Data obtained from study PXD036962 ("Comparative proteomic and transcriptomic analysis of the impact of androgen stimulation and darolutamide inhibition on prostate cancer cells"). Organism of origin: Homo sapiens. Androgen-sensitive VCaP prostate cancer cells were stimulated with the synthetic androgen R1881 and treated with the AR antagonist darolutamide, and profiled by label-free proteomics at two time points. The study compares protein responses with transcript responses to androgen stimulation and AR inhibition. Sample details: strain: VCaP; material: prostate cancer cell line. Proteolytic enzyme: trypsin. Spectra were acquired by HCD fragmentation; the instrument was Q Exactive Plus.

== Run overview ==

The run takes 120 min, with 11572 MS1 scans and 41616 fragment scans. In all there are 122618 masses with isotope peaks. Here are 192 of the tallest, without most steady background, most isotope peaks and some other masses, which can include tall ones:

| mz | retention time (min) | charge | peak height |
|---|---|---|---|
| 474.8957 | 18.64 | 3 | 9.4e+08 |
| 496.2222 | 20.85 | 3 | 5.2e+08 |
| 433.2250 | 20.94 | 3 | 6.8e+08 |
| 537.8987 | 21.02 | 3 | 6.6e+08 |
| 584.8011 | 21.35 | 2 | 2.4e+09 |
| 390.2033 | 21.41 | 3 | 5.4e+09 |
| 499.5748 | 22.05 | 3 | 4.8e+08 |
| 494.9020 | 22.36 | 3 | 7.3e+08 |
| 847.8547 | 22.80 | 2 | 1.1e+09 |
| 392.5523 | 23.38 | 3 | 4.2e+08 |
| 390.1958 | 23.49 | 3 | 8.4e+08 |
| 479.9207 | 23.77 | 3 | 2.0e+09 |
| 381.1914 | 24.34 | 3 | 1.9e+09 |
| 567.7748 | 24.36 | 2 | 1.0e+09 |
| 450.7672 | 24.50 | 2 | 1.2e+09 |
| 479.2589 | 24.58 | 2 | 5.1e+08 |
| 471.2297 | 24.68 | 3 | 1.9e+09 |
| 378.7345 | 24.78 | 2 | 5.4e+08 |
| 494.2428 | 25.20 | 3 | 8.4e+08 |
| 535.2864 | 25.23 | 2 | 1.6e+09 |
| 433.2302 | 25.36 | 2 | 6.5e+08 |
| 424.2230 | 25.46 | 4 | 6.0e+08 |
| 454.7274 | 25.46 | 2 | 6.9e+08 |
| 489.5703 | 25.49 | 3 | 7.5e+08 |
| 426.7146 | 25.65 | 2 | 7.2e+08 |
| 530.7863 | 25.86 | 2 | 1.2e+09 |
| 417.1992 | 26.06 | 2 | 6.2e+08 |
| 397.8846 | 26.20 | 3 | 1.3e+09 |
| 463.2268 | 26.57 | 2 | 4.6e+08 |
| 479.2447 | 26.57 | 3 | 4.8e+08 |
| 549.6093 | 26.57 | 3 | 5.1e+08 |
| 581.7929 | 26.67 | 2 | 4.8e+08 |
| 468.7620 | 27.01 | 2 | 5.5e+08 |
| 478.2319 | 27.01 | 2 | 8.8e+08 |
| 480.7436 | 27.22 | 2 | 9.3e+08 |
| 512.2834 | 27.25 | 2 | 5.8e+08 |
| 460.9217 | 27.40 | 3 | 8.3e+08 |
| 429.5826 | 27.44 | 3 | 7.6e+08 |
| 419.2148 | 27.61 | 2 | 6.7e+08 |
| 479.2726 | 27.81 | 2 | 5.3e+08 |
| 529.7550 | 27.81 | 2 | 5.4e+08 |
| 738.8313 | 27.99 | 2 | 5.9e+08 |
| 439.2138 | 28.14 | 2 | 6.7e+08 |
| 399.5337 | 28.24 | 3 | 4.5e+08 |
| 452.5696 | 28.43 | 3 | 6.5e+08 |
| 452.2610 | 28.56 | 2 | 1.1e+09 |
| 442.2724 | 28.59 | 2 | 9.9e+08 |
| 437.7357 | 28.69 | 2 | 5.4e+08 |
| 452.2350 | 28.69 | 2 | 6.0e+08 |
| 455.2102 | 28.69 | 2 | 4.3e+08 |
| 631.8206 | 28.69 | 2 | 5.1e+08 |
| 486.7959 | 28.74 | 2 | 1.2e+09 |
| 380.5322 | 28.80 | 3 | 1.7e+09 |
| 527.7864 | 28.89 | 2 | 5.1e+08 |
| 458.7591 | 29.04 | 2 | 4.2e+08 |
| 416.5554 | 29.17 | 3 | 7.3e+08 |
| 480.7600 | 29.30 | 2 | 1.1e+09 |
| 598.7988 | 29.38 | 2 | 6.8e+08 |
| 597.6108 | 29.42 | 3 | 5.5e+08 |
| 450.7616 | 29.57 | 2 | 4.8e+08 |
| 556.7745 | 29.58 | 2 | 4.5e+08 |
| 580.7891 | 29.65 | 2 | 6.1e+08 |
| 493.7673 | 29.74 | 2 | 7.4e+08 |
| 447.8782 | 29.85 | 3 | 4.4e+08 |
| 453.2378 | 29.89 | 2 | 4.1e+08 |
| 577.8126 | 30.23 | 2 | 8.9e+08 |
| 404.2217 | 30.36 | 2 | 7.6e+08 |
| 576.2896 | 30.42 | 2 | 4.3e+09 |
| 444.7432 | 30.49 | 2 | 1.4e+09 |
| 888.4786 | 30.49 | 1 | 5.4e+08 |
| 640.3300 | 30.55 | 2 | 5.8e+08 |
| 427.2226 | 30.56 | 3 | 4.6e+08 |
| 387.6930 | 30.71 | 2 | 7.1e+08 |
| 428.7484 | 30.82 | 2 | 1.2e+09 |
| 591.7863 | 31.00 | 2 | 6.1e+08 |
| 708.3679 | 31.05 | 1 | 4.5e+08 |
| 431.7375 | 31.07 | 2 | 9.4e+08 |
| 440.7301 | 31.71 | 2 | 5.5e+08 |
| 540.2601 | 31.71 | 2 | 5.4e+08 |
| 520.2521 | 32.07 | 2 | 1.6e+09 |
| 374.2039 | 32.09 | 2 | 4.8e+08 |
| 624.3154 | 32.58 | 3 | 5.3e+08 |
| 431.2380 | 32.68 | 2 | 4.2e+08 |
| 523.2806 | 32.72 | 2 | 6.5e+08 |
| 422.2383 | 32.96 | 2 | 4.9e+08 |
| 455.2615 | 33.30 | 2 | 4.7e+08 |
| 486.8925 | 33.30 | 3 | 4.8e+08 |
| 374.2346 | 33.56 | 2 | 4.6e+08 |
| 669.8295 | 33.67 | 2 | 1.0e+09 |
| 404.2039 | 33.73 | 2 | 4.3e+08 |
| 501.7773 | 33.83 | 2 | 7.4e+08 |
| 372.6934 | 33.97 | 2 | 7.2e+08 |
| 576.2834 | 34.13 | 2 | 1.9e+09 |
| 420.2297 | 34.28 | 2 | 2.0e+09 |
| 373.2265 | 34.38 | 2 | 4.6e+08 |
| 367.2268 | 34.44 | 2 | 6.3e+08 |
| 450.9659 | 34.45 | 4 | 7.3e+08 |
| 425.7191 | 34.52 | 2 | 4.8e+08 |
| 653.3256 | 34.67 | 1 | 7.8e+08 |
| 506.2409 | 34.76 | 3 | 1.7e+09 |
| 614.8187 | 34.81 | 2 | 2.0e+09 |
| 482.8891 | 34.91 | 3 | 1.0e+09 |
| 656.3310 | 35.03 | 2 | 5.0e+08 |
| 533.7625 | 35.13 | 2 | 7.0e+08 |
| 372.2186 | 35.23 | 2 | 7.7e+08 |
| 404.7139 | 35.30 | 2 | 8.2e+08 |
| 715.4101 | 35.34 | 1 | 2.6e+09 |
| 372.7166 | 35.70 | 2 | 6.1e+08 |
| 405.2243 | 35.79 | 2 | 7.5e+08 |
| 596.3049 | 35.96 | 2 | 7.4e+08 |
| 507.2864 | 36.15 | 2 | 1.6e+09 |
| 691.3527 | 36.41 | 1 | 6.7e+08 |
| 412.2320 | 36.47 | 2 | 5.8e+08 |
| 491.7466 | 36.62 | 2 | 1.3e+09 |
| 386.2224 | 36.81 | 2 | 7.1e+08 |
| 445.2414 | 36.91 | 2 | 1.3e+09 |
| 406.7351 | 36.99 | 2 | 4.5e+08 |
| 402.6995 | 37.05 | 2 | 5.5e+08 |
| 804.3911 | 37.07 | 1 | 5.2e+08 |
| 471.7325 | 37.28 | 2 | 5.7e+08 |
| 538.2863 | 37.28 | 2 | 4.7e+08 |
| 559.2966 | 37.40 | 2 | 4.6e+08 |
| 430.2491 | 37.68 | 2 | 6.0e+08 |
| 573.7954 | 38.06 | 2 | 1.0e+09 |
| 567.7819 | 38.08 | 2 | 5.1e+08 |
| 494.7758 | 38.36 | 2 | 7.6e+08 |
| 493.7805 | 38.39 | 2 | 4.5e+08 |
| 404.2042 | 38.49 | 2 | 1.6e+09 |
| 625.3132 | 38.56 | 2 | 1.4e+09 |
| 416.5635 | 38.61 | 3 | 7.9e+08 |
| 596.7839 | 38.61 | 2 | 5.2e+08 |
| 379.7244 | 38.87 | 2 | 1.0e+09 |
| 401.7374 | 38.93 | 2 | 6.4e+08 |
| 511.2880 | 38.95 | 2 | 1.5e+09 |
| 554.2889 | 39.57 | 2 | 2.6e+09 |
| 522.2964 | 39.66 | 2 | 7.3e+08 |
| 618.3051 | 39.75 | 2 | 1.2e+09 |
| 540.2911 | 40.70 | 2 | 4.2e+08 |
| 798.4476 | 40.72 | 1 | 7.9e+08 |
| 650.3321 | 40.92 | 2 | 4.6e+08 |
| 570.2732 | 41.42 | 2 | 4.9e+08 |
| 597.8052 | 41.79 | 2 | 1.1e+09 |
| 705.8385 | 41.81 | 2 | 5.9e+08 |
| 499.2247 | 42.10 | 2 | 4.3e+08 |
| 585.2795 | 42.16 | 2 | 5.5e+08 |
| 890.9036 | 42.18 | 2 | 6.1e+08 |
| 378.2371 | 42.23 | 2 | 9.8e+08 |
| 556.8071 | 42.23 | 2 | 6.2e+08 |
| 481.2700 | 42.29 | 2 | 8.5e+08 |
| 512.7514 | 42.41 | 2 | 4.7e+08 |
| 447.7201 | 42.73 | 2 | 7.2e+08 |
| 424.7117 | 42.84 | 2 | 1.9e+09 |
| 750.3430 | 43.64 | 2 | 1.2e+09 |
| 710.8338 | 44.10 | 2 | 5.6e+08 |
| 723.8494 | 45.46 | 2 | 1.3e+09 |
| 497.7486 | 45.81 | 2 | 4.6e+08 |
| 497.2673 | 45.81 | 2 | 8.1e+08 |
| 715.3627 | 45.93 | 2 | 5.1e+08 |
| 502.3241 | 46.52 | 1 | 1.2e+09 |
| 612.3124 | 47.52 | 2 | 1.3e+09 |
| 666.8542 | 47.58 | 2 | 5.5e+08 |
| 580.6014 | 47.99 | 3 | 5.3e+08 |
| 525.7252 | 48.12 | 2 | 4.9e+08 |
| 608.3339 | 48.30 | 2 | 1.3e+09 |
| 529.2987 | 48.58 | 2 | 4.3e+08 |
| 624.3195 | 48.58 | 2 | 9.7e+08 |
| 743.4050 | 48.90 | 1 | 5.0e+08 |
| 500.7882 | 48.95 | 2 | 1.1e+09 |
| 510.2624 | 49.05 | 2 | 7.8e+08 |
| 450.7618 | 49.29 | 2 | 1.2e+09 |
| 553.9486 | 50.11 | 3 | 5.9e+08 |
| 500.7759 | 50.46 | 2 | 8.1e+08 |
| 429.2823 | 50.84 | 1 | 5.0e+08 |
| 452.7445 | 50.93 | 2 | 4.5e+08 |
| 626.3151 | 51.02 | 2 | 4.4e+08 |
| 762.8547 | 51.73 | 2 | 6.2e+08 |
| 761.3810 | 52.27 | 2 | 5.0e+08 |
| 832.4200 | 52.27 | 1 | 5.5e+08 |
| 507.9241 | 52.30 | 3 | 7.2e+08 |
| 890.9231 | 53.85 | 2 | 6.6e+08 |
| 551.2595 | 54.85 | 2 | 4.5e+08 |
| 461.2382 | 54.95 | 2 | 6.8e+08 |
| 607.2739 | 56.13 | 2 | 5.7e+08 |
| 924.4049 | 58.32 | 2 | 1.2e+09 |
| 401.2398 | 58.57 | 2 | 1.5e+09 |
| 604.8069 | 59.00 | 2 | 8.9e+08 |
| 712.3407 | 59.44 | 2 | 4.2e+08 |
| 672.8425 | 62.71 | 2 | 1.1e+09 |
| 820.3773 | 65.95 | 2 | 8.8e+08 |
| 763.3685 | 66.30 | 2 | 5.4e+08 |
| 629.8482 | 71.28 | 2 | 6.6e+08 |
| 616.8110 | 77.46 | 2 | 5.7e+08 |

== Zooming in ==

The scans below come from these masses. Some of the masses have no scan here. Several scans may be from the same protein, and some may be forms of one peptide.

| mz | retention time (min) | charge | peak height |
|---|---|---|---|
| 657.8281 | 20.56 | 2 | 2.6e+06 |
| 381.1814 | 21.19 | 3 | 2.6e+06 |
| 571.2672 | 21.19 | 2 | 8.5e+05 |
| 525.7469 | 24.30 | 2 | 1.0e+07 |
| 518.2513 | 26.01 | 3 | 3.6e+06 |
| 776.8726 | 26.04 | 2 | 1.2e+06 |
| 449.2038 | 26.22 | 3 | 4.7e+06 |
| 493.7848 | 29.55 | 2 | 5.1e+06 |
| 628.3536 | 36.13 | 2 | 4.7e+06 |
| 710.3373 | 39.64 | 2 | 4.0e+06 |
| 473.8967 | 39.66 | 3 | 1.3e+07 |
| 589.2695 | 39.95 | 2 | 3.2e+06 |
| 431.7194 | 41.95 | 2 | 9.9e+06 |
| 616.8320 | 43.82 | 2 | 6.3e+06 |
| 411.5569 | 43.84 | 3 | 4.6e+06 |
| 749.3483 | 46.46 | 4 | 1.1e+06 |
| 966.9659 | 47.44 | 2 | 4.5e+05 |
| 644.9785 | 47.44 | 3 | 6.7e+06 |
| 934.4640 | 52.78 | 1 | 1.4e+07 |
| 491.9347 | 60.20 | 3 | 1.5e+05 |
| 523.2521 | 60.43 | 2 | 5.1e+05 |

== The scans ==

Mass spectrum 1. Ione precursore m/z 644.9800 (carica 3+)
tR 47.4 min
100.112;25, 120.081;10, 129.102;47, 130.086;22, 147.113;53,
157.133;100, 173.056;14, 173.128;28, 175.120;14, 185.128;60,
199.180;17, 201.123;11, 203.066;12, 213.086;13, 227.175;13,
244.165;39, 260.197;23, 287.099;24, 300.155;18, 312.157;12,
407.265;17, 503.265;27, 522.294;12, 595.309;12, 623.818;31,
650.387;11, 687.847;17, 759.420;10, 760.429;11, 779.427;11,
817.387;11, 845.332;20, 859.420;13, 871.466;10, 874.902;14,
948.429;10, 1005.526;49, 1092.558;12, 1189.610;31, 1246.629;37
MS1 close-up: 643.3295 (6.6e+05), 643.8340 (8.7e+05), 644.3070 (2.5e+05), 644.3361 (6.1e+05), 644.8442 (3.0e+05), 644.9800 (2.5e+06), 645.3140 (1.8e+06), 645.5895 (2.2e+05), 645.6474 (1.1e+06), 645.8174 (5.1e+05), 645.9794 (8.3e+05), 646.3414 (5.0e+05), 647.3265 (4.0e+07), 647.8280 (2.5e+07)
Identified fragments: {"y1": 147.113, "y2": 260.197, "y3": 407.265, "y4": 522.294, "y5": 650.387, "y6": 779.427, "y8": 1005.526, "y8^2": 503.265, "y9": 1092.558, "y10": 1189.610, "y10^2": 595.309, "y11": 1246.629, "y11^2": 623.818, "y13^2": 687.847, "y16^2": 817.387, "y17^2": 874.902, "b2": 185.128, "b3": 300.155, "y1-H2O": 129.102, "y1-NH3": 130.086, "a2": 157.133, "internal GD": 173.056, "internal DS": 203.066, "imm(F)": 120.081}
Possible peptides:
- LADSGDGAGPSPEEKDFLK - 0.99
Protein: G-patch domain and KOW motifs-containing protein (GPKOW, Q92917)

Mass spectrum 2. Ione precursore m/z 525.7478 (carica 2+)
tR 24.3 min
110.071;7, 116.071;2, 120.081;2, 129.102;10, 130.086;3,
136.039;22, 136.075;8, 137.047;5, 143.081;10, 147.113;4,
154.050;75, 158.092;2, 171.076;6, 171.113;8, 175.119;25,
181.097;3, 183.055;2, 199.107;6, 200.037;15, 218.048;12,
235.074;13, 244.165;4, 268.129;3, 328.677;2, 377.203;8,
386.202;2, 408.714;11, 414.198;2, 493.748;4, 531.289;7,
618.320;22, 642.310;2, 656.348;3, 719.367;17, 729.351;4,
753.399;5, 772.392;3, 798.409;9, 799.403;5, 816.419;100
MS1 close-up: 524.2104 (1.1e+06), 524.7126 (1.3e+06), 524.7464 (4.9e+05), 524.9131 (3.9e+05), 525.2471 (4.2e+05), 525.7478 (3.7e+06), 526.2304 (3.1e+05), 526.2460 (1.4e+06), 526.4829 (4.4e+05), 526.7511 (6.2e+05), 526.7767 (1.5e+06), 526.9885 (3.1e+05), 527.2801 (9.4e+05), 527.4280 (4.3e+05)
Identified fragments: {"y1": 175.119, "y5": 531.289, "y6": 618.320, "y7": 719.367, "y8": 816.419, "y8^2": 408.714, "b2": 235.074, "y1-NH3": 158.092, "y3-NH3": 386.202, "y8-H2O": 798.409, "b2-CH4SO": 171.076, "b3-CH4SO": 268.129, "prec-CH4SO^2": 493.748, "internal PT-CO": 171.113, "internal PT-H2O": 181.097, "internal PT": 199.107, "internal PTSGA": 414.198}
Possible peptides:
- SM[+15.9949]PTSGALDR - 0.99
Protein: Phosphoglucomutase-1 (PGM1, P36871)

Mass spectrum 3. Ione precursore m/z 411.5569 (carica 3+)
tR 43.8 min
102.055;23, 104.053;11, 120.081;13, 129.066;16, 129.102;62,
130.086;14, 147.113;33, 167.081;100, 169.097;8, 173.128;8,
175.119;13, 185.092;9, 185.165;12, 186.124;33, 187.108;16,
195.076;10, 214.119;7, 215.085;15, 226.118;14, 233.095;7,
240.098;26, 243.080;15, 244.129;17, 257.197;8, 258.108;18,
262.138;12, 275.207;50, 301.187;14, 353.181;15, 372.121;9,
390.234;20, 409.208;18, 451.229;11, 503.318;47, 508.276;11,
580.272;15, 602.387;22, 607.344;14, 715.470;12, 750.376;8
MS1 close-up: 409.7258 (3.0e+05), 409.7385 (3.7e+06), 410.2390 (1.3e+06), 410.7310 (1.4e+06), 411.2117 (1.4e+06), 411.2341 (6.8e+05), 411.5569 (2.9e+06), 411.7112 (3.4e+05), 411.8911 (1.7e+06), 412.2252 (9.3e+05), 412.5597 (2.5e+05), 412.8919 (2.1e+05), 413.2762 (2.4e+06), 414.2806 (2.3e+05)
Identified fragments: {"y1": 147.113, "y2": 275.207, "y3": 390.234, "y4": 503.318, "y5": 602.387, "y6": 715.470, "y1-H2O": 129.102, "y1-NH3": 130.086, "y2-H2O": 257.197, "y3-NH3^2": 187.108, "b2-H2O": 243.080, "b3-H2O": 372.121, "a1": 102.055, "a2": 233.095, "imm(M)": 104.053}
Possible peptides:
- EMEQLVLDKK - 0.99
Protein: Synapse-associated protein 1 (SYAP1, Q96A49)

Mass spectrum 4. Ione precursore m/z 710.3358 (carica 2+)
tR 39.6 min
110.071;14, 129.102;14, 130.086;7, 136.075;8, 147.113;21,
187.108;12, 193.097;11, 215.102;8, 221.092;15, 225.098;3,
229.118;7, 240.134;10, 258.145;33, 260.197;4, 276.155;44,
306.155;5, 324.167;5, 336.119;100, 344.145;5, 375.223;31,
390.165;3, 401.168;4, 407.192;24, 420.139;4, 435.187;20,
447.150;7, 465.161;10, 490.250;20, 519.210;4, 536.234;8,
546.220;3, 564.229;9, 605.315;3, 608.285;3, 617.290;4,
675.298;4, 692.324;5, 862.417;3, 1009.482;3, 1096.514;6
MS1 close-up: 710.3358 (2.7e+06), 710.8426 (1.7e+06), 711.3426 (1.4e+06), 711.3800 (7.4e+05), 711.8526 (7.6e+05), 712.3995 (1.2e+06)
Identified fragments: {"y1": 147.113, "y2": 260.197, "y5": 605.315, "y8": 862.417, "y9": 1009.482, "y10": 1096.514, "y11^2": 617.290, "b2": 187.108, "b3": 324.167, "y1-H2O": 129.102, "y1-NH3": 130.086, "y11-H2O^2": 608.285, "b3-H2O": 306.155, "imm(H)": 110.071}
Possible peptides:
- SVHSFAADSEELK - 0.90
Protein: FYVE, RhoGEF and PH domain-containing protein 4 (FGD4, Q96M96)

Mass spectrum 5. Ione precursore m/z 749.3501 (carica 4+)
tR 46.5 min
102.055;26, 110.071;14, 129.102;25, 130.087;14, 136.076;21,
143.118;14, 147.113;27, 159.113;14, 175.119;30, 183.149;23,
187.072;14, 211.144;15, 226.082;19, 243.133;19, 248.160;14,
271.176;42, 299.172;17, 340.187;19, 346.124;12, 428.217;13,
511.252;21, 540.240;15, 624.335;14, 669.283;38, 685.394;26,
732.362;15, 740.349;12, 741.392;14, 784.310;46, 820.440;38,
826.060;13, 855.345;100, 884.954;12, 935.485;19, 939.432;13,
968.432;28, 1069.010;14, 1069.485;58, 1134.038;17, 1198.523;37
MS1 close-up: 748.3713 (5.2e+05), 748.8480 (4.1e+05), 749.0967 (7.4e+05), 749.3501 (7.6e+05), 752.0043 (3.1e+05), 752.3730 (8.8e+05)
Identified fragments: {"y1": 147.113, "y17^2": 1069.010, "y20^3": 826.060, "y1-H2O": 129.102, "y1-NH3": 130.087, "y15-NH3^2": 939.432, "b2-H2O": 226.082, "a1": 102.055, "imm(H)": 110.071}
Possible peptides:
- ENGESPLELEQLDQHHEMKETNEQK with an M+2 precursor - 0.55
- another sequence or form - 0.45
Protein: FYVE, RhoGEF and PH domain-containing protein 4 (FGD4, Q96M96), if the peptide is right

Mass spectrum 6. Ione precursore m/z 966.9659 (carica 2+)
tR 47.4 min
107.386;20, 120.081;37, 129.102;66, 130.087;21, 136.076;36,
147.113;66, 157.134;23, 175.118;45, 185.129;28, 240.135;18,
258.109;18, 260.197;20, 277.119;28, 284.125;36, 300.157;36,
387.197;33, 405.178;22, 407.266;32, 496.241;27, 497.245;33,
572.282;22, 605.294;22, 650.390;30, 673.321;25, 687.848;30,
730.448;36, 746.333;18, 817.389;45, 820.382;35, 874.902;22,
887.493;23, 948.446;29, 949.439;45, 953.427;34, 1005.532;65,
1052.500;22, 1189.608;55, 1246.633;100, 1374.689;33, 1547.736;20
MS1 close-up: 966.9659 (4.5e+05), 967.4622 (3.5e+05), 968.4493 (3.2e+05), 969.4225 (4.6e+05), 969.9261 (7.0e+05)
Same neutral mass as scan 1, in a different charge state and at about the same time. Shared peaks include that scan's y3, y5, y8, y10, y11, y13^2, y16^2 and y17^2.
Identified fragments: {"y1": 147.113, "y2": 260.197, "y3": 407.266, "y5": 650.390, "y8": 1005.532, "y10": 1189.608, "y11": 1246.633, "y13": 1374.689, "y13^2": 687.848, "y16^2": 817.389, "y17^2": 874.902, "b2": 185.129, "b3": 300.157, "y1-H2O": 129.102, "y1-NH3": 130.087, "a2": 157.134, "internal PEEKDF": 746.333, "imm(F)": 120.081}
Possible peptides:
- LADSGDGAGPSPEEKDFLK - 0.99
Protein: G-patch domain and KOW motifs-containing protein (GPKOW, Q92917)

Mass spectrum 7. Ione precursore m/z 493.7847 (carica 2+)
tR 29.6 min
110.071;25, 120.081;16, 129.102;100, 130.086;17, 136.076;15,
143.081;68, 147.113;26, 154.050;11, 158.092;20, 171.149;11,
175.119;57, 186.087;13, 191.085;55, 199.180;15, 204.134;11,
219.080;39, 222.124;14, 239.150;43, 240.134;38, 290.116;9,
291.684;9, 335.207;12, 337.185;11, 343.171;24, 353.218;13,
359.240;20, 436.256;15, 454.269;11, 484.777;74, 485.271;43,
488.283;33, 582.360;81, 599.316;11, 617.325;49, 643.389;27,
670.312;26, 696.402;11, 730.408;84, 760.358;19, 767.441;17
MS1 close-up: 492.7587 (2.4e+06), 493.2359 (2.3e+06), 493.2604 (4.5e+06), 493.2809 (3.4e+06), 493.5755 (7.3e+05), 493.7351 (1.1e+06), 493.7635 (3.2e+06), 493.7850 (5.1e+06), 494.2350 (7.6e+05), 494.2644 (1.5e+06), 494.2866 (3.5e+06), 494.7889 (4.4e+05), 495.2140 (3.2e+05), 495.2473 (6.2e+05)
Identified fragments: {"y1": 175.119, "y3": 359.240, "y4": 488.283, "y5": 617.325, "y6": 730.408, "y1-NH3": 158.092, "y5-H2O": 599.316, "b2-H2O": 239.150, "b2-NH3": 240.134, "b3-NH3": 353.218, "prec-H2O^2": 484.777, "prec-NH3^2": 485.271}
Possible peptides:
- QKLEEALR - 0.99
Protein: Ras association domain-containing protein 3 (RASSF3, Q86WH2) (or a close relative)

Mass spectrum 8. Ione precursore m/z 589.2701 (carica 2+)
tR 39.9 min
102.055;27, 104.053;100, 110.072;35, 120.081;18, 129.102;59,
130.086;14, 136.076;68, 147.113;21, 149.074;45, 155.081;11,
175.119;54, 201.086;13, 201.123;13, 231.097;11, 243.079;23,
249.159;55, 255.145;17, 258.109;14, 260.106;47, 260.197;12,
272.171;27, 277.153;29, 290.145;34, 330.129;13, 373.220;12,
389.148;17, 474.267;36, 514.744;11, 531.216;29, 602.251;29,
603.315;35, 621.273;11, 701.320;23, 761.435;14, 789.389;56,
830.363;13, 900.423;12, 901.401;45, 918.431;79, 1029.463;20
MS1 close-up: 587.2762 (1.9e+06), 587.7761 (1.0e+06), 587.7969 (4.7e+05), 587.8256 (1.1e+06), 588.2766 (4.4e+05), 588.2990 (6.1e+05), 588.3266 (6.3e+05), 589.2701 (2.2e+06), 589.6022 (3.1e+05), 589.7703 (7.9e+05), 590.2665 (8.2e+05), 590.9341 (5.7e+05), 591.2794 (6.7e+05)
Identified fragments: {"y1": 175.119, "y2": 272.171, "y3": 373.220, "y4": 474.267, "y5": 603.315, "y6": 789.389, "y7": 918.431, "b2": 260.106, "b3": 389.148, "y2-NH3": 255.145, "y7-H2O": 900.423, "y7-NH3": 901.401, "y8-NH3": 1029.463, "y8-H2O^2": 514.744, "b2-NH3": 243.079, "internal ET": 231.097, "internal QE": 258.109, "imm(E)": 102.055, "imm(M)": 104.053}
Possible peptides:
- MQEWETTPR - 0.99
Protein: FYVE, RhoGEF and PH domain-containing protein 4 (FGD4, Q96M96)

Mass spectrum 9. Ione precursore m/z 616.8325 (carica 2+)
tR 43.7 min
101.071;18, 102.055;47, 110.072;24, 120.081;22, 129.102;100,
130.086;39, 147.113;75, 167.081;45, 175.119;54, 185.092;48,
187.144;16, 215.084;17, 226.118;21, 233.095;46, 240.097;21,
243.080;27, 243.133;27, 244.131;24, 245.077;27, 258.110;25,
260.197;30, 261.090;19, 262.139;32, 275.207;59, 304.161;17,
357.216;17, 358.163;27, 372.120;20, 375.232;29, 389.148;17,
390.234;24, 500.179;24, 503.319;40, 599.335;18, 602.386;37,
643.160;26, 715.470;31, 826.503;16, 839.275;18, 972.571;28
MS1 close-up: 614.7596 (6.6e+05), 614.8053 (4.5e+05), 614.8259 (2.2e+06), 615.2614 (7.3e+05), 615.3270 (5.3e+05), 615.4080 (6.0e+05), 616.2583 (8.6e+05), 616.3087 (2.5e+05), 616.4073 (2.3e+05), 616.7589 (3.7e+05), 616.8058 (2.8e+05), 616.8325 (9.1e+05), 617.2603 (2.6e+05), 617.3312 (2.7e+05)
The same neutral mass as scan 3, in a different charge state and at about the same time. Recurring here: that scan's y1, y2, y3, y4, y5 and y6.
Identified fragments: {"y1": 147.113, "y2": 275.207, "y3": 390.234, "y4": 503.319, "y5": 602.386, "y6": 715.470, "y8": 972.571, "b2": 261.090, "y1-H2O": 129.102, "y1-NH3": 130.086, "y7-NH3": 826.503, "b2-H2O": 243.080, "b3-H2O": 372.120, "b4-H2O": 500.179, "a1": 102.055, "a2": 233.095, "internal EQ-H2O": 240.097, "internal DK": 244.131, "internal EQ": 258.110, "internal LDK": 357.216, "internal MEQ": 389.148, "imm(Q)": 101.071}
Possible peptides:
- EMEQLVLDKK - 0.99
Protein: Synapse-associated protein 1 (SYAP1, Q96A49)

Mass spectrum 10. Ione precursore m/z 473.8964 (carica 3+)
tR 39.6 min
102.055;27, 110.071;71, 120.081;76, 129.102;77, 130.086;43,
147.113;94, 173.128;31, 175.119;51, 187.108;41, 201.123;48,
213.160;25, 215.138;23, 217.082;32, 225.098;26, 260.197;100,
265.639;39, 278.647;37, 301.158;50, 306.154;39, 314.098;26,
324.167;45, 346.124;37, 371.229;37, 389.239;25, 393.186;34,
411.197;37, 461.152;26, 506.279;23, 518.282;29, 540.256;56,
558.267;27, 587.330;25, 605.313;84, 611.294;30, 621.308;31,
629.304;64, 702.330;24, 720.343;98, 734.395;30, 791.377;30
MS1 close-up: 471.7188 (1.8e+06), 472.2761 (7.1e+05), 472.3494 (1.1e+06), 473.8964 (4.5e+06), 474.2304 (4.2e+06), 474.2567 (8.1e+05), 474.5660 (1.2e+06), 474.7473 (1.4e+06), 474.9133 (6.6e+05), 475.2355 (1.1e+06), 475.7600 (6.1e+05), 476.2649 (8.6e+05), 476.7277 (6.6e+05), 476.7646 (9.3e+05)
Same neutral mass as scan 4, in a different charge state and at about the same time. Recurring here: that scan's b2, b3, y1, y2 and y5.
Identified fragments: {"y1": 147.113, "y2": 260.197, "y3": 389.239, "y4": 518.282, "y5": 605.313, "y6": 720.343, "y7": 791.377, "b2": 187.108, "b3": 324.167, "b4": 411.197, "b5": 558.267, "b6": 629.304, "y1-H2O": 129.102, "y1-NH3": 130.086, "y3-H2O": 371.229, "y6-H2O": 702.330, "b3-H2O": 306.154, "b4-H2O": 393.186, "b5-H2O": 540.256, "b6-H2O": 611.294, "internal SE": 217.082, "internal HS": 225.098, "internal SEE": 346.124, "internal DSEE": 461.152, "imm(E)": 102.055, "imm(H)": 110.071, "imm(F)": 120.081}
Possible peptides:
- SVHSFAADSEELK - 0.99
Protein: FYVE, RhoGEF and PH domain-containing protein 4 (FGD4, Q96M96)

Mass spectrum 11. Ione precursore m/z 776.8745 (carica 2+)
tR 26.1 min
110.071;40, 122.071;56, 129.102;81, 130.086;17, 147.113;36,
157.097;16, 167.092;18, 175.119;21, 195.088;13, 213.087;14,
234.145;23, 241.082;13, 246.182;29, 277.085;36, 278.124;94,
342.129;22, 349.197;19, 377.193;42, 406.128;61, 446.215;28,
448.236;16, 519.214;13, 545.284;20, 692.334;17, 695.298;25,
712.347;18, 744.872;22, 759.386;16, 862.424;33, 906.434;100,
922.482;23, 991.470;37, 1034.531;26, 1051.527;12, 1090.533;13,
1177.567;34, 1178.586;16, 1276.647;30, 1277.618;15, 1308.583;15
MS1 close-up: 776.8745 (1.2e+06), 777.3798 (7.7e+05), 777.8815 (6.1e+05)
Identified fragments: {"y1": 147.113, "y2": 234.145, "y9": 906.434, "y10": 1034.531, "y12": 1276.647, "b2": 277.085, "b3": 406.128, "b4": 519.214, "y1-H2O": 129.102, "y1-NH3": 130.086, "b2-CH4SO": 213.087, "b3-CH4SO": 342.129, "b13-NH3^2": 695.298, "prec-CH4SO^2": 744.872}
Possible peptides:
- M[+15.9949]EEIKPASASC[+57.0215]VSK - 0.90
Protein: FYVE, RhoGEF and PH domain-containing protein 4 (FGD4, Q96M96)

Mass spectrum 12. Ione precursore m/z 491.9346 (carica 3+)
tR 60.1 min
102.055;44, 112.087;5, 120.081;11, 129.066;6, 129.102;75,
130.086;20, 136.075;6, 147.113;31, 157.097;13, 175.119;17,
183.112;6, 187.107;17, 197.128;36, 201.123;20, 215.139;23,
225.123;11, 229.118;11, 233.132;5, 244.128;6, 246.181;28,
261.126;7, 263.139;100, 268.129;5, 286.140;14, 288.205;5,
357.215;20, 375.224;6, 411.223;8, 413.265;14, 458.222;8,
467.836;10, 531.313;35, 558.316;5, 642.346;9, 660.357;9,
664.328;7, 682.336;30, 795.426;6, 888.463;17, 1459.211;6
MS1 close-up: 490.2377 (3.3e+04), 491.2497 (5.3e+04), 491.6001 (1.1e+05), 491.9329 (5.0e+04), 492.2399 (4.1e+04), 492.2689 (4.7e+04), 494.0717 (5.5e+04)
Identified fragments: {"y1": 147.113, "y2": 246.181, "y3": 375.224, "y5": 531.313, "y6": 660.357, "y8": 888.463, "y10^2": 558.316, "y1-H2O": 129.102, "y1-NH3": 130.086, "y3-H2O": 357.215, "y6-H2O": 642.346, "b2-H2O": 225.123, "b6-H2O": 682.336, "b7-H2O": 795.426, "a1": 102.055, "a2": 215.139, "internal GV": 157.097, "internal LD-CO": 201.123, "internal LD": 229.118, "internal KD": 244.128, "internal EGV-H2O": 268.129, "internal EGV": 286.140, "internal DVKD": 458.222}
Possible peptides:
- ELDVKDLEGVEVK with an M+1 precursor - 0.99
Protein: Histone-lysine N-methyltransferase 2C (KMT2C, Q8NEZ4)

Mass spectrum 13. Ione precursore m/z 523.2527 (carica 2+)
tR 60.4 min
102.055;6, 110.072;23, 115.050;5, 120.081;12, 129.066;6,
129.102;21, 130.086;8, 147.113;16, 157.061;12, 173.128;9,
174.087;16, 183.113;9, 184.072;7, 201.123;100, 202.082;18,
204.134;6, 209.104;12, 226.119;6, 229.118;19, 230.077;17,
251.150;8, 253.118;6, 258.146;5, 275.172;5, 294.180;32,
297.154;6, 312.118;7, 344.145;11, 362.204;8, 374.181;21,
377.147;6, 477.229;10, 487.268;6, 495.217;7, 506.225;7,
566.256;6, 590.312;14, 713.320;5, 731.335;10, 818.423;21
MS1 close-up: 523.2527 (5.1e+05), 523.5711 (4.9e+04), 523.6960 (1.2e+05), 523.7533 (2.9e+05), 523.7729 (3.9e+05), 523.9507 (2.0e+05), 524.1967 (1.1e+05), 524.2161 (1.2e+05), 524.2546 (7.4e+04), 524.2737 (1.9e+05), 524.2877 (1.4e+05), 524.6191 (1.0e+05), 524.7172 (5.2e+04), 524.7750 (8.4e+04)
Identified fragments: {"y3": 374.181, "y4": 487.268, "y6": 731.335, "b2": 202.082, "y6-H2O": 713.320, "b2-H2O": 184.072, "b3-H2O": 297.154, "a2": 174.087, "internal EDIH": 495.217, "imm(E)": 102.055, "imm(H)": 110.072, "imm(F)": 120.081}
Possible peptides:
- NSIEDIHAF - 0.99
Protein: Protein FAM114A2 (FAM114A2, Q9NRY5)

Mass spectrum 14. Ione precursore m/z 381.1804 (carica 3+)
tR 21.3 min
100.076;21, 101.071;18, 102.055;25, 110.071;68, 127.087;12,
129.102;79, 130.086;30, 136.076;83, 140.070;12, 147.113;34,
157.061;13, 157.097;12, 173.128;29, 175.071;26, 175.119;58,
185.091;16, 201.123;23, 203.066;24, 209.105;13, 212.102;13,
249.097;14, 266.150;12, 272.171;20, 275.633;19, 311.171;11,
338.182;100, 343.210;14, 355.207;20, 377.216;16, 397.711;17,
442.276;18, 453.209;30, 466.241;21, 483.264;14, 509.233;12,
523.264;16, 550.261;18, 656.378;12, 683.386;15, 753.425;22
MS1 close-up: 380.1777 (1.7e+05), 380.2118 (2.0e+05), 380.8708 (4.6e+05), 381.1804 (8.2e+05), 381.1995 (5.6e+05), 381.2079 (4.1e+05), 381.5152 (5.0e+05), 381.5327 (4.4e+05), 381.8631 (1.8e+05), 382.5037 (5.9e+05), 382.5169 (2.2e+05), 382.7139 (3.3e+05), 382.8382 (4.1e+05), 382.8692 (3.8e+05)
Identified fragments: {"y1": 175.119, "y2": 338.182, "y3": 453.209, "y4": 550.261, "y4^2": 275.633, "imm(E)": 102.055, "imm(Y)": 136.076}
Possible peptides:
- YKNEGPDYR - 0.98
Protein: Pleckstrin homology domain-containing family A member 5 (PLEKHA5, Q9HAU0)

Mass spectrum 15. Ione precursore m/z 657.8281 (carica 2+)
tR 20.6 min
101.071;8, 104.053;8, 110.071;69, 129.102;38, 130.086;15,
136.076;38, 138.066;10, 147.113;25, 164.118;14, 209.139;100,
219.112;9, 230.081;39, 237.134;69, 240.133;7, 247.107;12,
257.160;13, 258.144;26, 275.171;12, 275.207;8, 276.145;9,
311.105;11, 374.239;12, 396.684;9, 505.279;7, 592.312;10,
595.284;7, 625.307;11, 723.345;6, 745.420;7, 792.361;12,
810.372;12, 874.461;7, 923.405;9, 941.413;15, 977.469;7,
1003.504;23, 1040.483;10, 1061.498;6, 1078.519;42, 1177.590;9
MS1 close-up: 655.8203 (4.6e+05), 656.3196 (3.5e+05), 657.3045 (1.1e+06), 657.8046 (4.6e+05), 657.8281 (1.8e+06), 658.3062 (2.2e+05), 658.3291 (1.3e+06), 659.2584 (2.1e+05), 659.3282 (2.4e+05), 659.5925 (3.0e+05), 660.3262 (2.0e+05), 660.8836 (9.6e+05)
Identified fragments: {"y1": 147.113, "y2": 275.171, "y3": 374.239, "y4": 505.279, "y5": 592.312, "y8": 977.469, "y9": 1078.519, "y10": 1177.590, "b2": 237.134, "b5": 595.284, "b6": 723.345, "b7": 810.372, "b8": 941.413, "b9": 1040.483, "y1-H2O": 129.102, "y1-NH3": 130.086, "y2-H2O": 257.160, "y2-NH3": 258.144, "y9-NH3": 1061.498, "b7-H2O": 792.361, "b7-H2O^2": 396.684, "b8-H2O": 923.405, "a2": 209.139, "imm(Q)": 101.071, "imm(M)": 104.053, "imm(H)": 110.071}
Possible peptides:
- HVTEQQSMVQK - 0.99
Protein: Histone-lysine N-methyltransferase 2C (KMT2C, Q8NEZ4)

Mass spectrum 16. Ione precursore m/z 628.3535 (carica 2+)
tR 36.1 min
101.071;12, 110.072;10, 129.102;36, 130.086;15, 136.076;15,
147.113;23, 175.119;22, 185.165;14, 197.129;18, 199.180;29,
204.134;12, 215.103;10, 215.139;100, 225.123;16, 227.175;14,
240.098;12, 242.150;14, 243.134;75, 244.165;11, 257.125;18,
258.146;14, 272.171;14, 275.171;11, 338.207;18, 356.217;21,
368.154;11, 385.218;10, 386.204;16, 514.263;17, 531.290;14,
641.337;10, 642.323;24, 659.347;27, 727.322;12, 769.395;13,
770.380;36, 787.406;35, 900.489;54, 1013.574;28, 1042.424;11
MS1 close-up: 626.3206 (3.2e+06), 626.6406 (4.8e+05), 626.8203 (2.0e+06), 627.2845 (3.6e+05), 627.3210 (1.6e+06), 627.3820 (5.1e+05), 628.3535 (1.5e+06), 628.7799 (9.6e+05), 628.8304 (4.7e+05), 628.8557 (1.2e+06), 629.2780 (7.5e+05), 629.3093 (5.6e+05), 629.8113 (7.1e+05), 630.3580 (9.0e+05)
Identified fragments: {"y1": 147.113, "y2": 275.171, "y4": 531.290, "y5": 659.347, "y6": 787.406, "y7": 900.489, "y8": 1013.574, "b2": 243.134, "b3": 356.217, "y1-H2O": 129.102, "y1-NH3": 130.086, "y2-NH3": 258.146, "y3-H2O": 385.218, "y3-NH3": 386.204, "y4-NH3": 514.263, "y5-NH3": 642.323, "y6-NH3": 770.380, "b2-H2O": 225.123, "b3-H2O": 338.207, "a2": 215.139, "internal II-CO": 199.180, "internal II": 227.175, "internal LQ": 242.150, "internal QQ": 257.125, "imm(Q)": 101.071}
Possible peptides:
- EIILQQQQQK - 0.99
Protein: Histone-lysine N-methyltransferase 2C (KMT2C, Q8NEZ4)

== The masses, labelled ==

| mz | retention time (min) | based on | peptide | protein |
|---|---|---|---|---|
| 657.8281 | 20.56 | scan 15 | HVTEQQSMVQK | KMT2C |
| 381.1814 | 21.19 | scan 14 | YKNEGPDYR | PLEKHA5 |
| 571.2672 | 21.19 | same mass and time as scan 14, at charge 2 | YKNEGPDYR | PLEKHA5 |
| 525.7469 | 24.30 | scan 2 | SM[+15.9949]PTSGALDR | PGM1 |
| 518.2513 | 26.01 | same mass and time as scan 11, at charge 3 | M[+15.9949]EEIKPASASC[+57.0215]VSK | FGD4 |
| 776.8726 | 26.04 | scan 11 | M[+15.9949]EEIKPASASC[+57.0215]VSK | FGD4 |
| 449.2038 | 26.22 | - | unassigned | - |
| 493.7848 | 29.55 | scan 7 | QKLEEALR | RASSF3 (or a close relative) |
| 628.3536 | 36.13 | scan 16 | EIILQQQQQK | KMT2C |
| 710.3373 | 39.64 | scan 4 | SVHSFAADSEELK | FGD4 |
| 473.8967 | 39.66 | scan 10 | SVHSFAADSEELK | FGD4 |
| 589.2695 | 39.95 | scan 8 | MQEWETTPR | FGD4 |
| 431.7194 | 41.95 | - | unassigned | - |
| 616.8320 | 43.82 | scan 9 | EMEQLVLDKK | SYAP1 |
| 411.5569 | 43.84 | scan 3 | EMEQLVLDKK | SYAP1 |
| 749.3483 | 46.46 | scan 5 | ENGESPLELEQLDQHHEMKETNEQK with an M+2 precursor (uncertain) | FGD4, if the peptide is right |
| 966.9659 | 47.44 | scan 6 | LADSGDGAGPSPEEKDFLK | GPKOW |
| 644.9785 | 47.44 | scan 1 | LADSGDGAGPSPEEKDFLK | GPKOW |
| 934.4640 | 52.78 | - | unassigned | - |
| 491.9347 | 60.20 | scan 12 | ELDVKDLEGVEVK with an M+1 precursor | KMT2C |
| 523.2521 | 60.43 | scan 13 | NSIEDIHAF | FAM114A2 |

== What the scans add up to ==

- Scans 4, 8, 10 and 11: 3 peptides of FYVE, RhoGEF and PH domain-containing protein 4 (FGD4, Q96M96). These scans cover residues 1-14, 276-284 and 716-728 of its 766 residues. Scan 5 may belong here too.
- Scans 12, 15 and 16: 3 peptides of Histone-lysine N-methyltransferase 2C (KMT2C, Q8NEZ4). These scans cover residues 2389-2398, 2698-2710 and 3236-3246 of its 4911 residues.